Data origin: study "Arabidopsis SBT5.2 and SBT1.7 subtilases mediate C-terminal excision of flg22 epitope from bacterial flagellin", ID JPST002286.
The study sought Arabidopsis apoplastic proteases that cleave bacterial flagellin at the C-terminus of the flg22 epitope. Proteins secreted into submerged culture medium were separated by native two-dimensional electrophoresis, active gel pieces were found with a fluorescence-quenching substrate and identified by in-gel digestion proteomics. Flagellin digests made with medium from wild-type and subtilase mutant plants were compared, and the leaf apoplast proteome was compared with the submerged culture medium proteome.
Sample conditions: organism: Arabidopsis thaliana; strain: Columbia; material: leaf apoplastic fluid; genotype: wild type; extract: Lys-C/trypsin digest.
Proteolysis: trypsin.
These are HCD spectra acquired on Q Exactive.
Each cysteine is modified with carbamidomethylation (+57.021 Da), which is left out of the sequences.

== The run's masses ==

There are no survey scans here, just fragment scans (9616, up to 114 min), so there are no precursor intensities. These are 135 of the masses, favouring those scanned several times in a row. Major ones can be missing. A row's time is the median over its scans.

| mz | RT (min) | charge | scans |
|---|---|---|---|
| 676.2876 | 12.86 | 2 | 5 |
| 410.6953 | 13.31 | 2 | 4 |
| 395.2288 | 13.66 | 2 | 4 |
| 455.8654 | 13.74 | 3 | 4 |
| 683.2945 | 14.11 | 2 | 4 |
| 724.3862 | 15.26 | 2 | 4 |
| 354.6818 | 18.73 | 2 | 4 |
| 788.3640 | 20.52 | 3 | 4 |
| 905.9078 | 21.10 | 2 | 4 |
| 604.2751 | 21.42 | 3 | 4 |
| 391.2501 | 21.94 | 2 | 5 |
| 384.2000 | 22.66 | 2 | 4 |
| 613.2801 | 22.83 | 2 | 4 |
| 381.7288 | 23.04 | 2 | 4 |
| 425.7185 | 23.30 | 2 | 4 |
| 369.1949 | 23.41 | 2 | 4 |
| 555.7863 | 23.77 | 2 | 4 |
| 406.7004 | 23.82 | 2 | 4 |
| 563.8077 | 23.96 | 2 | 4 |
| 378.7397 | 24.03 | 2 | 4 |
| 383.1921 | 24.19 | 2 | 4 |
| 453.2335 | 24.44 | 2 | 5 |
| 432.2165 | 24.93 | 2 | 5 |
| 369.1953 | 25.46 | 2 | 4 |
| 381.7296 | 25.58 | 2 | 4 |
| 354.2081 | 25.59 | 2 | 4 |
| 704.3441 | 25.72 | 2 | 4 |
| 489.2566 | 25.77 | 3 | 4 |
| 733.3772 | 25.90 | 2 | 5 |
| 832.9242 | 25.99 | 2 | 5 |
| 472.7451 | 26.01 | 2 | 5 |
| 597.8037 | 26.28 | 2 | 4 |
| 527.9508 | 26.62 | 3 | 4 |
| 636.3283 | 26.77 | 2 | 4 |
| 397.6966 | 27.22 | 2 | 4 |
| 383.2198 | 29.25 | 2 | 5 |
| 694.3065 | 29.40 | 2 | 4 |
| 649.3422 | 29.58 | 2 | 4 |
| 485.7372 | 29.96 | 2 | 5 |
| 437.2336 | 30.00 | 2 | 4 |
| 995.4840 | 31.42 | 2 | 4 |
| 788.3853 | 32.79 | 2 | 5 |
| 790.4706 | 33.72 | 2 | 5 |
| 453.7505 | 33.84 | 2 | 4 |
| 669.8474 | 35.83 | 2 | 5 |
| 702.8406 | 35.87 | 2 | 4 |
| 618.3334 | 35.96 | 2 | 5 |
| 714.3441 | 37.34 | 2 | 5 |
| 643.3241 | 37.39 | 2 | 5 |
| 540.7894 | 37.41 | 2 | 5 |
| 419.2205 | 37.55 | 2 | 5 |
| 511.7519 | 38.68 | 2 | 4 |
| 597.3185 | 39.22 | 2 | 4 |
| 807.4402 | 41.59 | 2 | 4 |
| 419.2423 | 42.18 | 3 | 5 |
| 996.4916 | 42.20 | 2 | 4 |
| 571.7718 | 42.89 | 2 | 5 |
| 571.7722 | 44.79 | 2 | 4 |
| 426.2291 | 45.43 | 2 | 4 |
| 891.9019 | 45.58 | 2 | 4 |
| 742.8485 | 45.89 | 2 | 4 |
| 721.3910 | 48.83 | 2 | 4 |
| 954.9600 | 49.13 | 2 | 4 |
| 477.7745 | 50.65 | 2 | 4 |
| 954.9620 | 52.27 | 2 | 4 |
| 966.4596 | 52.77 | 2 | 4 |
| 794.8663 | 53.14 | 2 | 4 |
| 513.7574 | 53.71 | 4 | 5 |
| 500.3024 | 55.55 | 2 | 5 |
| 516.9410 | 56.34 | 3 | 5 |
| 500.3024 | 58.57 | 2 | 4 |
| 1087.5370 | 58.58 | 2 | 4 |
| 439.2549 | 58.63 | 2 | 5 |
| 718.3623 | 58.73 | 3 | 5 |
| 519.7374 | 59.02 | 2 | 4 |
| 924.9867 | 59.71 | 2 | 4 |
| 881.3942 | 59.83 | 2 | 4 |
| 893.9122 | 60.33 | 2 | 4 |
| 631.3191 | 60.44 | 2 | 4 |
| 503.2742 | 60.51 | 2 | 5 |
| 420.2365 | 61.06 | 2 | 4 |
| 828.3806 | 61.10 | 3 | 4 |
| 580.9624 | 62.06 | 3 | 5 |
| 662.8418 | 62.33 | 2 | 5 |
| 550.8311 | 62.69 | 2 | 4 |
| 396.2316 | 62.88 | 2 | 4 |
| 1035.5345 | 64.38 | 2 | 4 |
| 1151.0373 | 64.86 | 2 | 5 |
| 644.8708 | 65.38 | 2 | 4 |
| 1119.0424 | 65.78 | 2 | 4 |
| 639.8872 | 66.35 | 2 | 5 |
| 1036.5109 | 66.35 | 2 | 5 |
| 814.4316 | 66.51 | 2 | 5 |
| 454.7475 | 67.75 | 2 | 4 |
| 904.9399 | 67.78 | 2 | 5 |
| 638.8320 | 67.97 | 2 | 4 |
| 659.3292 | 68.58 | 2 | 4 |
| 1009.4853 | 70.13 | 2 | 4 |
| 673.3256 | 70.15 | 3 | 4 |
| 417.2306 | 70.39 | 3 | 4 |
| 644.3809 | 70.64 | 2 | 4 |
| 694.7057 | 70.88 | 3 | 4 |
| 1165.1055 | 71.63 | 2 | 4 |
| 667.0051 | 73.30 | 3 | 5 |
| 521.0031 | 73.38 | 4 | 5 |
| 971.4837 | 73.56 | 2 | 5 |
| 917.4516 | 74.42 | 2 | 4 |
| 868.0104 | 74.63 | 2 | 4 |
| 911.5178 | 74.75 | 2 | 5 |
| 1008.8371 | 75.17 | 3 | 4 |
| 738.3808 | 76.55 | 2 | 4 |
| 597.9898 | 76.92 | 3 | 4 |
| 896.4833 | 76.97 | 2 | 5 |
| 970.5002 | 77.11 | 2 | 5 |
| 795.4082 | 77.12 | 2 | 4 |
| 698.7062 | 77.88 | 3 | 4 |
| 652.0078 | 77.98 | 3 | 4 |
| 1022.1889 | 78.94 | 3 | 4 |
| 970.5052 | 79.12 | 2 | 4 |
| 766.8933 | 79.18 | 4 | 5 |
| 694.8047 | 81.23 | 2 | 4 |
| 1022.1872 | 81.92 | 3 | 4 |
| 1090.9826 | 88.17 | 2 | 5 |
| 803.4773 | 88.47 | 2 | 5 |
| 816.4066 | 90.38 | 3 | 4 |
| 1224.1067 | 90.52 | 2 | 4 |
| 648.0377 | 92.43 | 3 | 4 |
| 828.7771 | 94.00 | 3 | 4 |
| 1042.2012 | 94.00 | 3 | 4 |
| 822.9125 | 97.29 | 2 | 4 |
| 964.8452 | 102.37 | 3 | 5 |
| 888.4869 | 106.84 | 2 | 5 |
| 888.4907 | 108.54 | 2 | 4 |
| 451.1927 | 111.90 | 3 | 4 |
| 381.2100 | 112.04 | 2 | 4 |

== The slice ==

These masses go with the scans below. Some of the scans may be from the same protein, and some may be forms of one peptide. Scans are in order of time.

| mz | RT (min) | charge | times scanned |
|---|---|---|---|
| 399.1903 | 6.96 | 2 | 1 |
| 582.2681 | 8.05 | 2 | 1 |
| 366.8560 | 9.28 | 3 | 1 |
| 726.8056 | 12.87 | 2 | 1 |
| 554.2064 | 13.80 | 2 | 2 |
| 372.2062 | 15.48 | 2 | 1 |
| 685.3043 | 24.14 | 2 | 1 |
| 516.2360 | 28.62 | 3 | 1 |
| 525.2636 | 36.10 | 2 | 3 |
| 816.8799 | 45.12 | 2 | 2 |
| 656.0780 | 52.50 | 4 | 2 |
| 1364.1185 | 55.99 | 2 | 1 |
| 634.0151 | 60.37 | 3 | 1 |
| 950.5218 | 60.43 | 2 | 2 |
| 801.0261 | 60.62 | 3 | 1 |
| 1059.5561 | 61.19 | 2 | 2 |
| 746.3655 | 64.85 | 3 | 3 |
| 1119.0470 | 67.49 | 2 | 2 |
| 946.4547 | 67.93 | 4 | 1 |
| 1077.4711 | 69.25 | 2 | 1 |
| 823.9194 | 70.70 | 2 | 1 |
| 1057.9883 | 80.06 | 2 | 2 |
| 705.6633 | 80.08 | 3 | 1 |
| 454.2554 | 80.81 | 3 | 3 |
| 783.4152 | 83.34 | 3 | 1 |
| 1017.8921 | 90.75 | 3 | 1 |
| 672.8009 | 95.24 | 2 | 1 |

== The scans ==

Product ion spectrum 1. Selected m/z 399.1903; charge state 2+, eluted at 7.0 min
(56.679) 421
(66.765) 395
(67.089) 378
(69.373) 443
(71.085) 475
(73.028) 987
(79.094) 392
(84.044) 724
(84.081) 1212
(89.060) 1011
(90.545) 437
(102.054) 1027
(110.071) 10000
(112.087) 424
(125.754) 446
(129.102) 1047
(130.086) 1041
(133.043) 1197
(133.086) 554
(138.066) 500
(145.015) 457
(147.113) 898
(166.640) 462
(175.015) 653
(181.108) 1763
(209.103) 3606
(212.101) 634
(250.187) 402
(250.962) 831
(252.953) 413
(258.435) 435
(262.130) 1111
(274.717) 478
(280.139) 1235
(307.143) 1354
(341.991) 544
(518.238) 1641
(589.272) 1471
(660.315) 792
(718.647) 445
Peptide candidates:
1. HAAPNCK - high
From: Malate dehydrogenase 1, cytoplasmic (MDH1, P93819, Arabidopsis thaliana) (or a close relative)
Ions assigned:
110.071: imm. H
209.103: b(2)
181.108: a(2)
518.238: y(4)
589.272: y(5)
307.143: y(2)
280.139: b(3)
84.081: imm. K-NH3
133.043: imm. C(cam)
262.130: b(3)-H2O
129.102: y(1)-H2O
130.086: y(1)-NH3
147.113: y(1)
660.315: y(6)
212.101: int PN

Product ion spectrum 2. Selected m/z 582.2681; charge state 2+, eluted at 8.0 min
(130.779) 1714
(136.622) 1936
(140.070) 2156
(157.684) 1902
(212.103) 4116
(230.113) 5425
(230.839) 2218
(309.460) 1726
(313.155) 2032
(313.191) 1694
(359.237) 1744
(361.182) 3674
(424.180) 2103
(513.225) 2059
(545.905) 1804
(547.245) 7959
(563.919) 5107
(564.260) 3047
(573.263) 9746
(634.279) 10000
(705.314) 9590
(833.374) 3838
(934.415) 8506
Peptide candidates:
1. QTTQASGEEGR - high
From: RNA-binding protein CP33, chloroplastic (CP33, Q39061, Arabidopsis thaliana)
Ions assigned:
634.279: y(6)
573.263: parent-H2O(2+)
705.314: y(7)
934.415: y(9)
547.245: y(5)
230.113: b(2)
212.103: b(2)-H2O
833.374: y(8)
361.182: y(3)
513.225: b(5)-NH3

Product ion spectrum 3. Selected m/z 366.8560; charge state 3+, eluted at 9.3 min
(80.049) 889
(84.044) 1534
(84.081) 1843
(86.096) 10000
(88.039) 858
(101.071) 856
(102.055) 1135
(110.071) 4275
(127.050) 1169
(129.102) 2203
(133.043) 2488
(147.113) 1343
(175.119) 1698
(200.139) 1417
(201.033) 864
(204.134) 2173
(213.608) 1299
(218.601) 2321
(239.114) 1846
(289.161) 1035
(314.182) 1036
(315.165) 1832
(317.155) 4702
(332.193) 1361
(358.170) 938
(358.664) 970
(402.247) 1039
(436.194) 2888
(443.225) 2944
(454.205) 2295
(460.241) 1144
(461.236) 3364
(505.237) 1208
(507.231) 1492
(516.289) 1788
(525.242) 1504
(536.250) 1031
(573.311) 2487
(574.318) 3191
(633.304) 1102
Peptide candidates:
1. HTQSAIEQGK - high
From: Probable beta-D-xylosidase 6 (BXL6, Q9LXA8, Arabidopsis thaliana)
Ions assigned:
86.096: imm. L/I
110.071: imm. H
461.236: y(4)
574.318: y(5)
443.225: y(4)-H2O
436.194: b(4)-H2O
218.601: b(4)-H2O(2+)
454.205: b(4)
129.102: y(1)-H2O
204.134: y(2)
239.114: b(2)
84.081: imm. K-NH3
315.165: y(3)-NH3
84.044: imm. E-H2O
525.242: b(5)
507.231: b(5)-H2O
332.193: y(3)
147.113: y(1)
102.055: imm. E
314.182: y(3)-H2O
101.071: imm. Q

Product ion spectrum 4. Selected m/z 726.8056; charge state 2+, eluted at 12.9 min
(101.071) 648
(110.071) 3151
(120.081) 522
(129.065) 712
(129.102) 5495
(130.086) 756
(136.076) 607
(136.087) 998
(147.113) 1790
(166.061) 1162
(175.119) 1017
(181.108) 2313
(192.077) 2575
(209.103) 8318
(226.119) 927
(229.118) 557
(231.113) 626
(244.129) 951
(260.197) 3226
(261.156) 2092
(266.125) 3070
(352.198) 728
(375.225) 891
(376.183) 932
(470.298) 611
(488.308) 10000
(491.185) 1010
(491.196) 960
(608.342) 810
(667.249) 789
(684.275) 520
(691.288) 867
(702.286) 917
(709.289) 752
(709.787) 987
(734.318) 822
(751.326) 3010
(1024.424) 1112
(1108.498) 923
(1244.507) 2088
Peptide candidates:
1. AHGYGSEPYDDNK - high
From: hypothetical protein (AT9943_LOCUS17021, A0A7G2F1H0, Arabidopsis thaliana)
Ions assigned:
209.103: b(2)
129.102: y(1)-H2O
110.071: imm. H
266.125: b(3)
751.326: y(6)
181.108: a(2)
261.156: y(2)
1244.507: y(11)
147.113: y(1)
1024.424: y(9)
244.129: y(2)-NH3
376.183: y(3)
702.286: b(7)
691.288: y(12)(2+)
130.086: y(1)-NH3
136.076: imm. Y
684.275: b(7)-H2O

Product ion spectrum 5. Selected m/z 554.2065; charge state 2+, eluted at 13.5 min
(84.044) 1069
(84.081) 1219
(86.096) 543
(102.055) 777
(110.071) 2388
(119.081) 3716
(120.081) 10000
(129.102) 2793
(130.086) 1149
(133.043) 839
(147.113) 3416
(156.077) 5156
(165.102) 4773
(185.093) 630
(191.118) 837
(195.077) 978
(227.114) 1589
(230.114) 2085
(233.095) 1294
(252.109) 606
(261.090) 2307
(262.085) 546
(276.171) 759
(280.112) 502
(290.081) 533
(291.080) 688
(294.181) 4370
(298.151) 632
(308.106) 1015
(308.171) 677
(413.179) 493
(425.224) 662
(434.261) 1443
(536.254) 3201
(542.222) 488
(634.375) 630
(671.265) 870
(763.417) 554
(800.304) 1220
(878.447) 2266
Peptide candidates:
1. FCEEEDAAH - high
From: Glycine cleavage system H protein 1, mitochondrial (GDH1, P25855, Arabidopsis thaliana) (or a close relative)
Ions assigned:
120.081: imm. F
156.077: y(1)
110.071: imm. H
227.114: y(2)
800.304: y(7)
84.044: imm. E-H2O
308.106: b(2)
671.265: y(6)
133.043: imm. C(cam)
102.055: imm. E
298.151: y(3)
280.112: a(2)
413.179: y(4)
542.222: y(5)

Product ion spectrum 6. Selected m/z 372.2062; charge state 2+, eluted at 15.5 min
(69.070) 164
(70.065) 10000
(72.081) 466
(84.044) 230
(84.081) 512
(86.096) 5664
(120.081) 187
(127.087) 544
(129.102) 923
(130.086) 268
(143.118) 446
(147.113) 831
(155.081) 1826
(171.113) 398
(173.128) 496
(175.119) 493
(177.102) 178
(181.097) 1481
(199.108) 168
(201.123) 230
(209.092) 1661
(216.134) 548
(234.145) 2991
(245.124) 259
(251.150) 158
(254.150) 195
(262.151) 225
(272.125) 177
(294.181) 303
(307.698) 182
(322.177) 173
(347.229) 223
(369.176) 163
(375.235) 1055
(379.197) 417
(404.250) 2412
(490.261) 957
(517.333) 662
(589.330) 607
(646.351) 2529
Peptide candidates:
1. PGVDISR - fairly high
Ions assigned:
70.065: imm. P
86.096: imm. L/I
646.351: y(6)
155.081: b(2)
375.235: y(3)
490.261: y(4)
589.330: y(5)
127.087: a(2)
173.128: int IS-CO
175.119: y(1)
72.081: imm. V
245.124: y(2)-NH3
201.123: int IS
262.151: y(2)
254.150: b(3)
272.125: int GVD
369.176: b(4)

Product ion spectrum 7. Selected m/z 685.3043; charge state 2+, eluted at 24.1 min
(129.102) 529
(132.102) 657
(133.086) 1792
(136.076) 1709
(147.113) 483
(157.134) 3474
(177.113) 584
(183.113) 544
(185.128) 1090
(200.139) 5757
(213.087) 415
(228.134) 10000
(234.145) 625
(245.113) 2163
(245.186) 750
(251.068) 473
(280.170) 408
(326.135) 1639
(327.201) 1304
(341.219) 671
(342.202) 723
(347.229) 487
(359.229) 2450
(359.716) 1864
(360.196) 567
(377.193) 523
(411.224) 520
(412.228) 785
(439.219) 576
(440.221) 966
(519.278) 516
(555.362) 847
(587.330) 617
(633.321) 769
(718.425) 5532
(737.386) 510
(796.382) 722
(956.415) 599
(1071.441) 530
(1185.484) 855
Peptide candidates:
1. AINDCYNGDLSK - high
From: hypothetical protein (AT9943_LOCUS15424, A0A7G2EXL0, Arabidopsis thaliana)
Ions assigned:
157.134: a(2)
136.076: imm. Y
185.128: b(2)
1185.484: y(10)
633.321: y(6)
796.382: y(7)
234.145: y(2)
956.415: y(8)
1071.441: y(9)
129.102: y(1)-H2O
519.278: y(5)
347.229: y(3)
147.113: y(1)

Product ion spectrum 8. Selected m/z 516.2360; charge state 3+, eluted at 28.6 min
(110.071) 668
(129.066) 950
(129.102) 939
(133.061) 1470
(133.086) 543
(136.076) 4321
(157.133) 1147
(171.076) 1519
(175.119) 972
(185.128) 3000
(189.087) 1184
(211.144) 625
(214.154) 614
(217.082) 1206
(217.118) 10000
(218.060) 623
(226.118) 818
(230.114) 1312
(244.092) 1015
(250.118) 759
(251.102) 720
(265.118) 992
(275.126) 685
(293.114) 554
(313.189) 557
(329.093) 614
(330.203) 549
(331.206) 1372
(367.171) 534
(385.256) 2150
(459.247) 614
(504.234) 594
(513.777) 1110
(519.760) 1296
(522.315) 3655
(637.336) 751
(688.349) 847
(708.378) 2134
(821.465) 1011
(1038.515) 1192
Peptide candidates:
1. TDYEGCIADHPIR - high
From: Early nodulin-like protein 17 (ENODL17, Q39131, Arabidopsis thaliana)
Ions assigned:
136.076: imm. Y
522.315: y(4)
385.256: y(3)
708.378: y(6)
519.760: y(9)(2+)
217.082: b(2)
1038.515: y(9)
189.087: a(2)
821.465: y(7)
175.119: y(1)
637.336: y(5)
110.071: imm. H

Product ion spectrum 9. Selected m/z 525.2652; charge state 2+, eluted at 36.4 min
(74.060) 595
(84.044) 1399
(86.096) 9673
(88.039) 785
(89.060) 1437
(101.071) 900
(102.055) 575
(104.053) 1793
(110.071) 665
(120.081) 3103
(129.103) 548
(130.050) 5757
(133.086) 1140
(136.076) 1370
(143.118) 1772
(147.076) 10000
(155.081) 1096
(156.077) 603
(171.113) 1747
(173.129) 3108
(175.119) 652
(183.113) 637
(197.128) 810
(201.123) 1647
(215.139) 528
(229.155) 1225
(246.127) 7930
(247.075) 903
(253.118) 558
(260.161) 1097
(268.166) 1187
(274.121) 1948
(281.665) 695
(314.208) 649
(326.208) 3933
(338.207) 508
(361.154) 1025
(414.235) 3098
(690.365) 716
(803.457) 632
Peptide candidates:
1. MDLTAEELK - fairly high
From: Malate dehydrogenase 1, cytoplasmic (MDH1, P93819, Arabidopsis thaliana) (or a close relative)
Ions assigned:
86.096: imm. L/I
104.053: imm. M
84.044: imm. E-H2O
247.075: b(2)
88.039: imm. D
690.365: y(6)
803.457: y(7)
74.060: imm. T
102.055: imm. E
129.103: y(1)-H2O

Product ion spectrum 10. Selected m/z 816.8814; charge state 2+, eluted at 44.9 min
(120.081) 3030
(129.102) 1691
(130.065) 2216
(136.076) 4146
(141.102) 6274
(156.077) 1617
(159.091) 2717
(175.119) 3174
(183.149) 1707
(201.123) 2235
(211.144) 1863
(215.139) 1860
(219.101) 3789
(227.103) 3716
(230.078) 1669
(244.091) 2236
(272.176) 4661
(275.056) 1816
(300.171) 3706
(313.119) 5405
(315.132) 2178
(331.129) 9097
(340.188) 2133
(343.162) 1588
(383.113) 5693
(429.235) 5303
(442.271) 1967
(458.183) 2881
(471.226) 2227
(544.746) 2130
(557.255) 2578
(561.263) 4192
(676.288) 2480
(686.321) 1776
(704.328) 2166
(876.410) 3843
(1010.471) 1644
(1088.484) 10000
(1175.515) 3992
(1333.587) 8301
Peptide candidates:
1. IWGTSPDSIDAAEDR - high
From: Carbamoyl phosphate synthase arginine-specific large chain, chloroplastic (CARB, Q42601, Arabidopsis thaliana)
Ions assigned:
1088.484: y(10)
1333.587: y(13)
272.176: a(2)
561.263: y(5)
1175.515: y(11)
876.410: y(8)
300.171: b(2)
175.119: y(1)
159.091: imm. W
676.288: y(6)
544.746: y(10)(2+)
343.162: int GTSP

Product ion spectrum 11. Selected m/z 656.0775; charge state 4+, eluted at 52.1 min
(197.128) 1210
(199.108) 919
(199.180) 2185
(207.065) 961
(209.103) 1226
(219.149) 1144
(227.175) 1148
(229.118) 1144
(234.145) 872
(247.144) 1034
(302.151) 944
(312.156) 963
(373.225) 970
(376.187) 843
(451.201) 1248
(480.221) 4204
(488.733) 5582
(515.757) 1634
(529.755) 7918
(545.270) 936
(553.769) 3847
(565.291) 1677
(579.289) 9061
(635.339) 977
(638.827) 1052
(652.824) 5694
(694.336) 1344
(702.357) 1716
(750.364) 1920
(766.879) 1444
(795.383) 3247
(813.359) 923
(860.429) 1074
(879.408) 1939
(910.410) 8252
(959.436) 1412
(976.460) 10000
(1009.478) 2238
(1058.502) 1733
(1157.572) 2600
Peptide candidates:
1. AHAQDHLGEVVFVELPEDNTSVSK - high
From: Glycine cleavage system H protein 1, mitochondrial (GDH1, P25855, Arabidopsis thaliana)
Ions assigned:
976.460: y(9)
579.289: b(11)(2+)
529.755: b(10)(2+)
652.824: b(12)(2+)
488.733: y(9)(2+)
480.221: b(9)(2+)
1157.572: b(11)
879.408: y(8)
750.364: y(7)
1058.502: b(10)
702.357: b(13)(2+)
766.879: b(14)(2+)
959.436: b(9)
209.103: b(2)
219.149: int VF-CO
229.118: int EV
247.144: int VF
635.339: y(6)
545.270: y(10)(2+)
813.359: b(8)-NH3
234.145: y(2)
376.187: int FVE

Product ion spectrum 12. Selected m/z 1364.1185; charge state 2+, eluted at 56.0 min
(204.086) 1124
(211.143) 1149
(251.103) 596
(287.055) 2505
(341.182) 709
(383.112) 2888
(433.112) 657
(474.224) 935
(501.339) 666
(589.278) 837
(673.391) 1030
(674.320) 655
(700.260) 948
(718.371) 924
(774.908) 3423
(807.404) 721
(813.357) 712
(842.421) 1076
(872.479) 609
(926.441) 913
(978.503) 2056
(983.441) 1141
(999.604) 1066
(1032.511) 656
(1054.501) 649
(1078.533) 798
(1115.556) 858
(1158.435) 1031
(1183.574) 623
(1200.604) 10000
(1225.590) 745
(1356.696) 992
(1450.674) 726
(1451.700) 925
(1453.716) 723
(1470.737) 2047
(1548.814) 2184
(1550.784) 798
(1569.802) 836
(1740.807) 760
Peptide candidates:
1. ASCLMCSYNAVNGVPACAQGDLLQK - fairly high
From: Probable beta-D-xylosidase 6 (BXL6, Q9LXA8, Arabidopsis thaliana)
Ions assigned:
1200.604: y(11)
1470.737: y(14)
1158.435: b(10)
673.391: y(6)
1356.696: y(13)
1569.802: y(15)
1453.716: y(14)-NH3
501.339: y(4)
1032.511: y(9)
1183.574: y(11)-NH3
872.479: y(8)

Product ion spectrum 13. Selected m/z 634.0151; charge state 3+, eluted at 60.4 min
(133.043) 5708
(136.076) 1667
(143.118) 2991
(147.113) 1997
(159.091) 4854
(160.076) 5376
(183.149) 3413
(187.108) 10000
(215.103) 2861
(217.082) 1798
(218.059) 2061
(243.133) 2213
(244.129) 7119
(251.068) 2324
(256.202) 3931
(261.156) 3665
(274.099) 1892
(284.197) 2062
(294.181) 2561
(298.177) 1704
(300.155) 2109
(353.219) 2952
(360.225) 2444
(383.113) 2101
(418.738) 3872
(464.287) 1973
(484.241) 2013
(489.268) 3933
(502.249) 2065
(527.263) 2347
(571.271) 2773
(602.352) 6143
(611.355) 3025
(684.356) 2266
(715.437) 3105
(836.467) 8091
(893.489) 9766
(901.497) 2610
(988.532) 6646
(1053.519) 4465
Peptide candidates:
1. ATSEILSPISGEIIEVNK - high
From: Glycine cleavage system H protein 1, mitochondrial (GDH1, P25855, Arabidopsis thaliana)
Ions assigned:
244.129: y(2)-NH3
988.532: y(9)
602.352: y(5)
489.268: y(4)
261.156: y(2)
715.437: y(6)
901.497: y(8)
360.225: y(3)
684.356: b(7)-H2O
300.155: int GEI
502.249: b(5)
484.241: b(5)-H2O
147.113: y(1)
298.177: int LSP

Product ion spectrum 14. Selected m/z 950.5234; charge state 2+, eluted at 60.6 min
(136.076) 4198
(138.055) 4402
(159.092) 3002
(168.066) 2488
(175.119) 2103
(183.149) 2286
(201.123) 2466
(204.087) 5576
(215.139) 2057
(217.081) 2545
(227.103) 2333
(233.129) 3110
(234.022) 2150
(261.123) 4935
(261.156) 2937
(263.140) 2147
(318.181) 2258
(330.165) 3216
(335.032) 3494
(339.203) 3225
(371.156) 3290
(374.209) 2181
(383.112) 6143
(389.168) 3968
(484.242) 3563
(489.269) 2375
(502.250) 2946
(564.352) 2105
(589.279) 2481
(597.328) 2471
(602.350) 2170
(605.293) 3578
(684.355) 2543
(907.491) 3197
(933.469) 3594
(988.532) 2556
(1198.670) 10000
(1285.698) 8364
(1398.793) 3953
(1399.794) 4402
Same neutral mass as scan 13, in a different charge state and at about the same time. The peaks in common include scan 13's b(5), y(2), y(4), y(5) and y(9).
Peptide candidates:
1. ATSEILSPISGEIIEVNK - fairly high
From: Glycine cleavage system H protein 1, mitochondrial (GDH1, P25855, Arabidopsis thaliana)
Ions assigned:
1198.670: y(11)
1285.698: y(12)
1399.794: y(13) isotope
389.168: b(4)
1398.793: y(13)
484.242: b(5)-H2O
371.156: b(4)-H2O
330.165: int SEI
502.250: b(5)
261.156: y(2)
988.532: y(9)
684.355: b(7)-H2O
597.328: b(6)-H2O
489.269: y(4)
602.350: y(5)

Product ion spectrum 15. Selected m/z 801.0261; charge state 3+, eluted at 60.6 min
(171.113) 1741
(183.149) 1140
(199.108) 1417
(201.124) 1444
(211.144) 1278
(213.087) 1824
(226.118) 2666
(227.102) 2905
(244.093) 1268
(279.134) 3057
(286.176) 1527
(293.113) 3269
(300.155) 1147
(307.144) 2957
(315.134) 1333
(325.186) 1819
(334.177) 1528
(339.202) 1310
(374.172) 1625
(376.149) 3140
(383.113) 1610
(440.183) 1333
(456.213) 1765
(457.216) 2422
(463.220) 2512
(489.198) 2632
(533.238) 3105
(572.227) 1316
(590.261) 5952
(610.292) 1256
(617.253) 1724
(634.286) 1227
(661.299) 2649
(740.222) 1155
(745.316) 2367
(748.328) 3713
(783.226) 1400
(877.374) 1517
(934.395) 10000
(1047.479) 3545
Peptide candidates:
1. AVYEFPEFDQQIGESAGPECK - high
From: hypothetical protein (AT9943_LOCUS17657, A0A7G2F3V5, Arabidopsis thaliana)
Ions assigned:
934.395: y(9)
590.261: y(5)
748.328: y(7)
1047.479: y(10)
293.113: int YE
533.238: y(4)
307.144: y(2)
227.102: int PE
226.118: int AGP
661.299: y(6)
489.198: int PEFD
463.220: b(4)
745.316: int PEFDQQ
171.113: b(2)
617.253: int PEFDQ
374.172: int EFP
334.177: b(3)
877.374: y(8)
199.108: int PE-CO
440.183: int YEF
244.093: int DQ
610.292: b(5)
300.155: int IGE

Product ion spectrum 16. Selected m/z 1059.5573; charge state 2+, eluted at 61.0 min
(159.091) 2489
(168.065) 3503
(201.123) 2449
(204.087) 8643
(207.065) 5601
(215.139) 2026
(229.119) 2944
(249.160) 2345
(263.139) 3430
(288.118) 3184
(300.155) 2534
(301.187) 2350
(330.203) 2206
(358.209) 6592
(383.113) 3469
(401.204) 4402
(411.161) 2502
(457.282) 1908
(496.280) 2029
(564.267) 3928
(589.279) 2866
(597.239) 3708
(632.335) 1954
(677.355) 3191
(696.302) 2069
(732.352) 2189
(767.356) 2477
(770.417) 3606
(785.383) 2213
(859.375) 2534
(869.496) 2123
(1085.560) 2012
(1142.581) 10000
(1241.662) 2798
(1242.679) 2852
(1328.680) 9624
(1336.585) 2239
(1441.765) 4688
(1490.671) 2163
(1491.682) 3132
Peptide candidates:
1. YLTGEIISVGSEVGQQVGPGK - high
From: 10 kDa chaperonin 2, chloroplastic (CPN10-2, O80504, Arabidopsis thaliana)
Ions assigned:
1142.581: y(12)
1328.680: y(14)
358.209: y(4)
1441.765: y(15)
401.204: int LTGE
564.267: b(5)
770.417: y(8)
677.355: b(6)
288.118: int TGE
229.119: int EV
300.155: int GEI
201.123: int IS
301.187: y(3)
249.160: a(2)
215.139: int LT
1085.560: y(11)
457.282: y(5)

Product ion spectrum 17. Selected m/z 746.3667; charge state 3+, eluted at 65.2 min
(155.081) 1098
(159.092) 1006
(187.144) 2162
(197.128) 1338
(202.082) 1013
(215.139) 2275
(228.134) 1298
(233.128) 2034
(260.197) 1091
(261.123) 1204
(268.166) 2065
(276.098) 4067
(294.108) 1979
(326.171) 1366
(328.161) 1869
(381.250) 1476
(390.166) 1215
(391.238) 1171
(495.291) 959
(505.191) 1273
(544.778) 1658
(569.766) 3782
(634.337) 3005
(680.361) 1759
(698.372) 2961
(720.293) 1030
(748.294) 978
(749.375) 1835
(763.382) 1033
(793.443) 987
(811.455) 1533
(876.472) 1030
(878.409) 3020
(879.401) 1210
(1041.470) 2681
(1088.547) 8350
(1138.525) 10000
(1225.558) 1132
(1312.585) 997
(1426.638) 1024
Peptide candidates:
1. LTESPGLINSSPYEDGWMIK - high
From: Glycine cleavage system H protein 1, mitochondrial (GDH1, P25855, Arabidopsis thaliana) (or a close relative)
Ions assigned:
1138.525: y(9)
569.766: y(9)(2+)
878.409: y(7)
634.337: y(5)
698.372: b(7)
1041.470: y(8)
215.139: b(2)
187.144: a(2)
268.166: int PGL
233.128: int PY-CO
680.361: b(7)-H2O
811.455: b(8)
381.250: int PGLI
326.171: b(3)-H2O
197.128: b(2)-H2O
228.134: int IN
505.191: int PYED
390.166: int PYE
261.123: int PY
391.238: y(3)
1225.558: y(10)
155.081: int PG
260.197: y(2)
1426.638: y(12)
202.082: int NS
159.092: imm. W
1312.585: y(11)
793.443: b(8)-H2O
748.294: int PYEDGW
495.291: int PGLIN

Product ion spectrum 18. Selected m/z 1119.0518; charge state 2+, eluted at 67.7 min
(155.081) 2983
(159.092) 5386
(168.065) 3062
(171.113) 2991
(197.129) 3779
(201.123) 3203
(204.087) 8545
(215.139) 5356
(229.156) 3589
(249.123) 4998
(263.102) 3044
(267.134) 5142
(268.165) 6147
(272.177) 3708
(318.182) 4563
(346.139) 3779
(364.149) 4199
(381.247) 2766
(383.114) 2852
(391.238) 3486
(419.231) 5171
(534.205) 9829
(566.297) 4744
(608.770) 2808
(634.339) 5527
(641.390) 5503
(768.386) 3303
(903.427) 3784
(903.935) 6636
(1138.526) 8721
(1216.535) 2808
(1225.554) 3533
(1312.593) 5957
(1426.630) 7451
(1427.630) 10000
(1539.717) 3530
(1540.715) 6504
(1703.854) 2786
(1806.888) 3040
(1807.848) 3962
Same neutral mass as scan 17, in a different charge state, but 2 min later. The peaks in common include that scan's b(2), y(3), y(5), y(9), y(10), y(11) and y(12).
Peptide candidates:
1. LTESPGLINSSPYEDGWMIK - fairly high
From: Glycine cleavage system H protein 1, mitochondrial (GDH1, P25855, Arabidopsis thaliana) (or a close relative)
Ions assigned:
1427.630: y(12) isotope
1138.526: y(9)
1426.630: y(12)
903.935: y(16)(2+)
1540.715: y(13) isotope
268.165: int PGL
1312.593: y(11)
634.339: y(5)
159.092: imm. W
215.139: b(2)
197.129: b(2)-H2O
1225.554: y(10)
1539.717: y(13)
391.238: y(3)
1806.888: y(16)
381.247: int PGLI

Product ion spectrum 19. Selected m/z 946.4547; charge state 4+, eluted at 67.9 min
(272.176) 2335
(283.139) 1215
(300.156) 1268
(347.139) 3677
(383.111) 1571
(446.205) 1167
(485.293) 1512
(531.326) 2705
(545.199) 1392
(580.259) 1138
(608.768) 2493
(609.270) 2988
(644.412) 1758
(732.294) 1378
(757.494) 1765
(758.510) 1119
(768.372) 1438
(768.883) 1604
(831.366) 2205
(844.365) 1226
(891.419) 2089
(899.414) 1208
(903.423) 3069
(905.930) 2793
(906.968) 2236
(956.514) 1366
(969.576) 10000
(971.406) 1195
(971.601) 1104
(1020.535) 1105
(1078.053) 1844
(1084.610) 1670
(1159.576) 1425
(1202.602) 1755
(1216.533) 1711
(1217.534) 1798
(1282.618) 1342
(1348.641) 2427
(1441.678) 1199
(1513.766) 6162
Peptide candidates:
1. SCVVDGNVASVMCSYNQVNGKPTCADPDLLSGVIR - fairly high
From: Beta-D-xylosidase 4 (BXL4, Q9FLG1, Arabidopsis thaliana)
Ions assigned:
969.576: y(9)
1513.766: y(14)
347.139: b(3)
531.326: y(5)
906.968: y(17)(2+)
831.366: b(8)
757.494: y(7)
644.412: y(6)
1202.602: y(22)(2+)
1084.610: y(10)
485.293: y(9)(2+)
545.199: int PTCAD
732.294: b(7)
956.514: y(18)(2+)
1282.618: y(23)(2+)
446.205: b(4)
1020.535: y(19)(2+)

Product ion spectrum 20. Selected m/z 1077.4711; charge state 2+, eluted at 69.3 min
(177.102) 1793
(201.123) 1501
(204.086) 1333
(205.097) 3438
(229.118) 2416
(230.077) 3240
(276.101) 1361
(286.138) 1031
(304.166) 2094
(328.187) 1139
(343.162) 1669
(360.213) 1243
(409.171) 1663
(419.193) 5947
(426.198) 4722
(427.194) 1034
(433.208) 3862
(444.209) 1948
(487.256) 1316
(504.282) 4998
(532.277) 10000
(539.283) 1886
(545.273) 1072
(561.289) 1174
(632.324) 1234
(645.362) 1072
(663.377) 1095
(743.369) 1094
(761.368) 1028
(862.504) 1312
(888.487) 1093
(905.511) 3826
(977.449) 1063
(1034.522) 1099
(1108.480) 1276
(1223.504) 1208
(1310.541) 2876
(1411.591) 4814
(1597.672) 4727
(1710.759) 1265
Peptide candidates:
1. DNLTLWTSDMTDEAGDEIK - fairly high
From: 14-3-3-like protein GF14 psi (GRF3, P42644, Arabidopsis thaliana)
Ions assigned:
1411.591: y(13)
1597.672: y(14)
426.198: b(4)-H2O
230.077: b(2)
1310.541: y(12)
444.209: b(4)
539.283: b(5)-H2O
343.162: b(3)
1108.480: y(10)
1710.759: y(15)
632.324: y(6)
1223.504: y(11)
561.289: y(5)
743.369: b(6)
977.449: y(9)
761.368: y(7)

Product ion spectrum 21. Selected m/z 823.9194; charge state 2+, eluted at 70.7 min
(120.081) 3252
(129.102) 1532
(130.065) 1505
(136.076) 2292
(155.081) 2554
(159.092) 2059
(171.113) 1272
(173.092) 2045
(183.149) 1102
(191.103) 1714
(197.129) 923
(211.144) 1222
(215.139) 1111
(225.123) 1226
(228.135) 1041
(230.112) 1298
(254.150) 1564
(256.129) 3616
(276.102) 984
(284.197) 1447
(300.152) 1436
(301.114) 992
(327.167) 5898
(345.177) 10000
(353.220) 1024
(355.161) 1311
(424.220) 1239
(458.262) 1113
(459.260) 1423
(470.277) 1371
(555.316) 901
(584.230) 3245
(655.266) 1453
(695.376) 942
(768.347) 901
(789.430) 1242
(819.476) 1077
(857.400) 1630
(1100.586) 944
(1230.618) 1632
Peptide candidates:
1. SPASVLSAFNSQLPGTA - fairly high
From: Germin-like protein subfamily 2 member 2 (At1g02335, Q9FZ27, Arabidopsis thaliana)
Ions assigned:
345.177: y(4)
327.167: y(4)-H2O
256.129: b(3)
120.081: imm. F
155.081: int PG
173.092: y(2)-H2O
191.103: y(2)
230.112: y(3)-H2O
424.220: b(5)-H2O
211.144: int LP
458.262: y(5)
183.149: int LP-CO
228.135: a(3)
695.376: b(8)-H2O
555.316: b(6)

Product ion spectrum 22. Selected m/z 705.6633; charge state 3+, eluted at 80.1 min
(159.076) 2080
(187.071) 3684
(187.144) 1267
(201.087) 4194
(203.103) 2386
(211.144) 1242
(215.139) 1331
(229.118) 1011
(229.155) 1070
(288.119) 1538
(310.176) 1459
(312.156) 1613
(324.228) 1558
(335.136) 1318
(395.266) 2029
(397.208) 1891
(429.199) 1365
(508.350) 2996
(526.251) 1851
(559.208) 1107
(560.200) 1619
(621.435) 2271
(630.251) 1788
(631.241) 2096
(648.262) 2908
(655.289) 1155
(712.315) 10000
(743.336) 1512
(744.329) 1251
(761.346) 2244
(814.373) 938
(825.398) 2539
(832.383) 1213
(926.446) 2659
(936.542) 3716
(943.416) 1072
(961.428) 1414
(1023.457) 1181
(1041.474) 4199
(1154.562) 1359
Peptide candidates:
1. QAFDDAIAELDTLGEESYK - high
From: 14-3-3-like protein GF14 psi (GRF3, P42644, Arabidopsis thaliana) (or a close relative)
Ions assigned:
712.315: y(6)
1041.474: y(9)
201.087: int AE
187.071: int DA
648.262: b(6)
926.446: y(8)
825.398: y(7)
761.346: b(7)
631.241: b(6)-NH3
159.076: int DA-CO
397.208: y(3)
526.251: y(4)
630.251: b(6)-H2O
560.200: b(5)-NH3
743.336: b(7)-H2O
310.176: y(2)
961.428: b(9)
429.199: int AELD
1154.562: y(10)
215.139: int TL
187.144: int TL-CO
832.383: b(8)
1023.457: y(9)-H2O
655.289: y(5)
943.416: b(9)-H2O
229.118: int LD
814.373: b(8)-H2O

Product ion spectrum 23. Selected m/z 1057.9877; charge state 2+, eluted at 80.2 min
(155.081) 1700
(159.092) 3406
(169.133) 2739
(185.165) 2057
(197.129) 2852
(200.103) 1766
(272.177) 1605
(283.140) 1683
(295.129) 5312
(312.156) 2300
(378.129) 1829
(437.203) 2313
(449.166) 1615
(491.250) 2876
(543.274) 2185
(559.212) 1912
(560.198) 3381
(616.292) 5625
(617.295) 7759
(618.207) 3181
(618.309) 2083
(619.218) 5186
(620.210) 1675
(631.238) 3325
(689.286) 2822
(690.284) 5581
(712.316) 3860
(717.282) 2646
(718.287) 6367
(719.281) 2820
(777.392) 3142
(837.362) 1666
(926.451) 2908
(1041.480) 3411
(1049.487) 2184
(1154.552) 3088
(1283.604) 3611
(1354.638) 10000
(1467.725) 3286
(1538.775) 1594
Same neutral mass as scan 22, in a different charge state and at about the same time. Recurring here: that scan's y(6), y(8), y(9) and y(10).
Peptide candidates:
1. QAFDDAIAELDTLGEESYK - high
From: 14-3-3-like protein GF14 psi (GRF3, P42644, Arabidopsis thaliana) (or a close relative)
Ions assigned:
1354.638: y(12)
712.316: y(6)
1283.604: y(11)
1041.480: y(9)
560.198: b(5)-NH3
631.238: b(6)-NH3
1467.725: y(13)
1154.552: y(10)
926.451: y(8)
1049.487: parent-NH3(2+)
559.212: b(5)-H2O
378.129: int FDD
200.103: b(2)
449.166: int AFDD
1538.775: y(14)

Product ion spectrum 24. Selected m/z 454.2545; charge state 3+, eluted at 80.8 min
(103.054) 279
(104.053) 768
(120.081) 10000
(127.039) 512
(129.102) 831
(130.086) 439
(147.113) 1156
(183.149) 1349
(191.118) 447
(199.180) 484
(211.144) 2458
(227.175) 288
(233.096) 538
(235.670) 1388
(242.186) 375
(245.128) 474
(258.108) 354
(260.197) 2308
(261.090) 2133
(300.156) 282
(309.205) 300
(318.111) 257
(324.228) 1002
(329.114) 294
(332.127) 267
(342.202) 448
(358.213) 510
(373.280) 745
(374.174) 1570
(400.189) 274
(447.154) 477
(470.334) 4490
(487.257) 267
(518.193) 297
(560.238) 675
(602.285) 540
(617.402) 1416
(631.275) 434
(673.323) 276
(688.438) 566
Peptide candidates:
1. MELIDAAFPLLK - high
From: Malate dehydrogenase 1, cytoplasmic (MDH1, P93819, Arabidopsis thaliana)
Ions assigned:
120.081: imm. F
470.334: y(4)
211.144: int PL
260.197: y(2)
261.090: b(2)
374.174: b(3)
617.402: y(5)
235.670: y(4)(2+)
183.149: int PL-CO
147.113: y(1)
324.228: int PLL
129.102: y(1)-H2O
104.053: imm. M
373.280: y(3)
688.438: y(6)
602.285: b(5)
233.096: a(2)
358.213: int FPL
199.180: int LI-CO
245.128: int FP
342.202: int LID
130.086: y(1)-NH3
242.186: y(2)-H2O
258.108: int DAA
309.205: y(5)(2+)
227.175: int LI
300.156: int IDA
673.323: b(6)
487.257: b(4)

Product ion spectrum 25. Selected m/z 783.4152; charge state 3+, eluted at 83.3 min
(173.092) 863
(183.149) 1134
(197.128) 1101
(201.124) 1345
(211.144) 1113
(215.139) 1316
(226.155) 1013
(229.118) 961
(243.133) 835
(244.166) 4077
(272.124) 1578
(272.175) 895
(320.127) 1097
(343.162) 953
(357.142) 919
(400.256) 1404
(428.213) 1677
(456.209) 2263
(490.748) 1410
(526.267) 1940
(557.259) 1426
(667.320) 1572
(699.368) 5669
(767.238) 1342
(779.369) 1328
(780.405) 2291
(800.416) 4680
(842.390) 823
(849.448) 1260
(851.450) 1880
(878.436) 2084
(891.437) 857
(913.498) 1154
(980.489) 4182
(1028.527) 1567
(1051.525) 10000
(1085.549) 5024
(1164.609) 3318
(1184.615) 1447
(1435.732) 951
Peptide candidates:
1. MAIVHDIAEAIVGDITPSDGVPK - fairly high
From: 5'-deoxynucleotidase (C24_LOCUS2574, A0A5S9VYD3, Arabidopsis thaliana)
Ions assigned:
1051.525: b(10)
699.368: y(7)
1085.549: y(11)
800.416: y(8)
980.489: b(9)
244.166: y(2)
1164.609: b(11)
780.405: b(7)
456.209: int PSDGV
526.267: b(10)(2+)
851.450: b(8)
272.124: int AEA
667.320: b(6)
1028.527: y(10)
1184.615: y(12)
490.748: b(9)(2+)
400.256: y(4)
201.124: int DI-CO
215.139: int IT
913.498: y(9)
197.128: int VP
226.155: y(2)-H2O
229.118: int DI
1435.732: b(14)
357.142: int PSDG

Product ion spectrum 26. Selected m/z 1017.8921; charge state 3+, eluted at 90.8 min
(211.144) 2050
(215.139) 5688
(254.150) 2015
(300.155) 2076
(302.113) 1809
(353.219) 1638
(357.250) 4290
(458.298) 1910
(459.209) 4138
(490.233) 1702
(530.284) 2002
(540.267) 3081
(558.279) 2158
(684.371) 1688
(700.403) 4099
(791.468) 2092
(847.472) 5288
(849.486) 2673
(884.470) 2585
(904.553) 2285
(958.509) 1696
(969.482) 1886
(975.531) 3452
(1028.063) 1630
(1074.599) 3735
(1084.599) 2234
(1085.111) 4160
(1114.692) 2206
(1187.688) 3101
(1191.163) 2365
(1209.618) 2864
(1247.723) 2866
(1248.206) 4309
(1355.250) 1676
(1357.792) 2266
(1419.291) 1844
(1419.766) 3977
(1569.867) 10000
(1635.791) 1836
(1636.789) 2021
Peptide candidates:
1. TIEDVLNVIDLEKPDGIIVQFGGQTPLK - high
From: Carbamoyl phosphate synthase arginine-specific large chain, chloroplastic (CARB, Q42601, Arabidopsis thaliana)
Ions assigned:
1569.867: y(15)
215.139: b(2)
847.472: y(8)
357.250: y(3)
459.209: b(4)
700.403: y(7)
1074.599: y(10)
975.531: y(9)
1187.688: y(11)
540.267: b(5)-H2O
849.486: y(16)(2+)
884.470: b(8)
1191.163: y(22)(2+)
1357.792: y(13)
1084.599: y(20)(2+)
558.279: b(5)
211.144: int PL
530.284: a(5)
458.298: y(4)
1419.291: y(26)(2+)
958.509: y(9)-NH3
1028.063: y(19)(2+)

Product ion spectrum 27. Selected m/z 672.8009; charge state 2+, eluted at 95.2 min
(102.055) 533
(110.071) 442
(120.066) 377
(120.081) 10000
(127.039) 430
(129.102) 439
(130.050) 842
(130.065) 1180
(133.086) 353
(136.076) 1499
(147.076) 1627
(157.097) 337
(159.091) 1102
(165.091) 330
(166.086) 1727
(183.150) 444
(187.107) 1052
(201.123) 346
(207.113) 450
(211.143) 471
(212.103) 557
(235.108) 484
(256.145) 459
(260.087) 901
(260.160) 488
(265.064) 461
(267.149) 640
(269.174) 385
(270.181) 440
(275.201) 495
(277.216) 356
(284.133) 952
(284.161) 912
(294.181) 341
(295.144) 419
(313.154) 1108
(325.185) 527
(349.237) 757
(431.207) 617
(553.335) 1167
Peptide candidates:
1. SGDVENPWFFF - low
From: hypothetical protein (AT9943_LOCUS17657, A0A7G2F3V5, Arabidopsis thaliana), if the peptide is right
Ions assigned:
120.081: imm. F
166.086: y(1)
313.154: y(2)
159.091: imm. W
260.087: b(3)
431.207: int PWF
212.103: int NP
102.055: imm. E
295.144: y(2)-H2O

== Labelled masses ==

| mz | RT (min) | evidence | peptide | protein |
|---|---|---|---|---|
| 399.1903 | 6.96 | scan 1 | HAAPNCK | MDH1 (or a close relative) |
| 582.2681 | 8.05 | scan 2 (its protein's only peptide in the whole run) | QTTQASGEEGR | CP33 (rests on one peptide) |
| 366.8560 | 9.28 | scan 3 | HTQSAIEQGK | BXL6 |
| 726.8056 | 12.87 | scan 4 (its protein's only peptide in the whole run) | AHGYGSEPYDDNK | hypothetical protein (A0A7G2F1H0) (rests on one peptide) |
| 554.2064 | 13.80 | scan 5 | FCEEEDAAH | GDH1 (or a close relative) |
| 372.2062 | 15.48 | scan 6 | PGVDISR | - |
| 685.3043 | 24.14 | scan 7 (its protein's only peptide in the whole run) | AINDCYNGDLSK | hypothetical protein (A0A7G2EXL0) (rests on one peptide) |
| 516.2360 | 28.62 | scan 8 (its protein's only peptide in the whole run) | TDYEGCIADHPIR | ENODL17 (rests on one peptide) |
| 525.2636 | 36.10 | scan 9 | MDLTAEELK | MDH1 (or a close relative) |
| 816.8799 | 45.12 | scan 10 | IWGTSPDSIDAAEDR | CARB |
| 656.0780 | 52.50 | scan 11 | AHAQDHLGEVVFVELPEDNTSVSK | GDH1 |
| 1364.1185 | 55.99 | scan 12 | ASCLMCSYNAVNGVPACAQGDLLQK | BXL6 |
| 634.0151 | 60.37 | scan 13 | ATSEILSPISGEIIEVNK | GDH1 |
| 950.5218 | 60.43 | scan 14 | ATSEILSPISGEIIEVNK | GDH1 |
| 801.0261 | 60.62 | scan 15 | AVYEFPEFDQQIGESAGPECK | hypothetical protein (A0A7G2F3V5) |
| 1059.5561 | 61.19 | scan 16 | YLTGEIISVGSEVGQQVGPGK | CPN10-2 |
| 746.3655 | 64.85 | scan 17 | LTESPGLINSSPYEDGWMIK | GDH1 (or a close relative) |
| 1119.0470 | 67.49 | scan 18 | LTESPGLINSSPYEDGWMIK | GDH1 (or a close relative) |
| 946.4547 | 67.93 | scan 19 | SCVVDGNVASVMCSYNQVNGKPTCADPDLLSGVIR | BXL4 |
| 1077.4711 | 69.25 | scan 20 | DNLTLWTSDMTDEAGDEIK | GRF3 |
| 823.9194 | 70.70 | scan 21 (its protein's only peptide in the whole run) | SPASVLSAFNSQLPGTA | At1g02335 (rests on one peptide) |
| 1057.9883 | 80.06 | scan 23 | QAFDDAIAELDTLGEESYK | GRF3 (or a close relative) |
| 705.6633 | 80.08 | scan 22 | QAFDDAIAELDTLGEESYK | GRF3 (or a close relative) |
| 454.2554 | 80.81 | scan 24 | MELIDAAFPLLK | MDH1 |
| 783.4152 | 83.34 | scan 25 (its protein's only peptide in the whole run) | MAIVHDIAEAIVGDITPSDGVPK | 5'-deoxynucleotidase (A0A5S9VYD3) (rests on one peptide) |
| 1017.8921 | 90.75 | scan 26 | TIEDVLNVIDLEKPDGIIVQFGGQTPLK | CARB |
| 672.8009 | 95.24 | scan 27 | SGDVENPWFFF (only a guess) | hypothetical protein (A0A7G2F3V5), if the peptide is right |

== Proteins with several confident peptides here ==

- Scans 1, 9 and 24: 3 peptides of Malate dehydrogenase 1, cytoplasmic (MDH1, P93819, Arabidopsis thaliana). These scans cover residues 56-67, 120-126 and 313-321 of its 332 residues. 2 of the peptides could also come from a close relative.
- Scans 3 and 12: 2 peptides of Probable beta-D-xylosidase 6 (BXL6, Q9LXA8, Arabidopsis thaliana). These scans cover residues 271-295 and 349-358 of its 792 residues.
- Scans 5, 11, 13, 14, 17 and 18: 4 peptides of Glycine cleavage system H protein 1, mitochondrial (GDH1, P25855, Arabidopsis thaliana). These scans cover residues 63-86, 98-115, 117-136 and 157-165 of its 165 residues. 2 of the peptides could also come from a close relative.
- Scans 10 and 26: 2 peptides of Carbamoyl phosphate synthase arginine-specific large chain, chloroplastic (CARB, Q42601, Arabidopsis thaliana). These scans cover residues 712-739 and 764-778 of its 1187 residues.
- Scans 20, 22 and 23: 2 peptides of 14-3-3-like protein GF14 psi (GRF3, P42644, Arabidopsis thaliana). These scans cover residues 199-217 and 228-246 of its 255 residues. 1 of the peptides could also come from a close relative.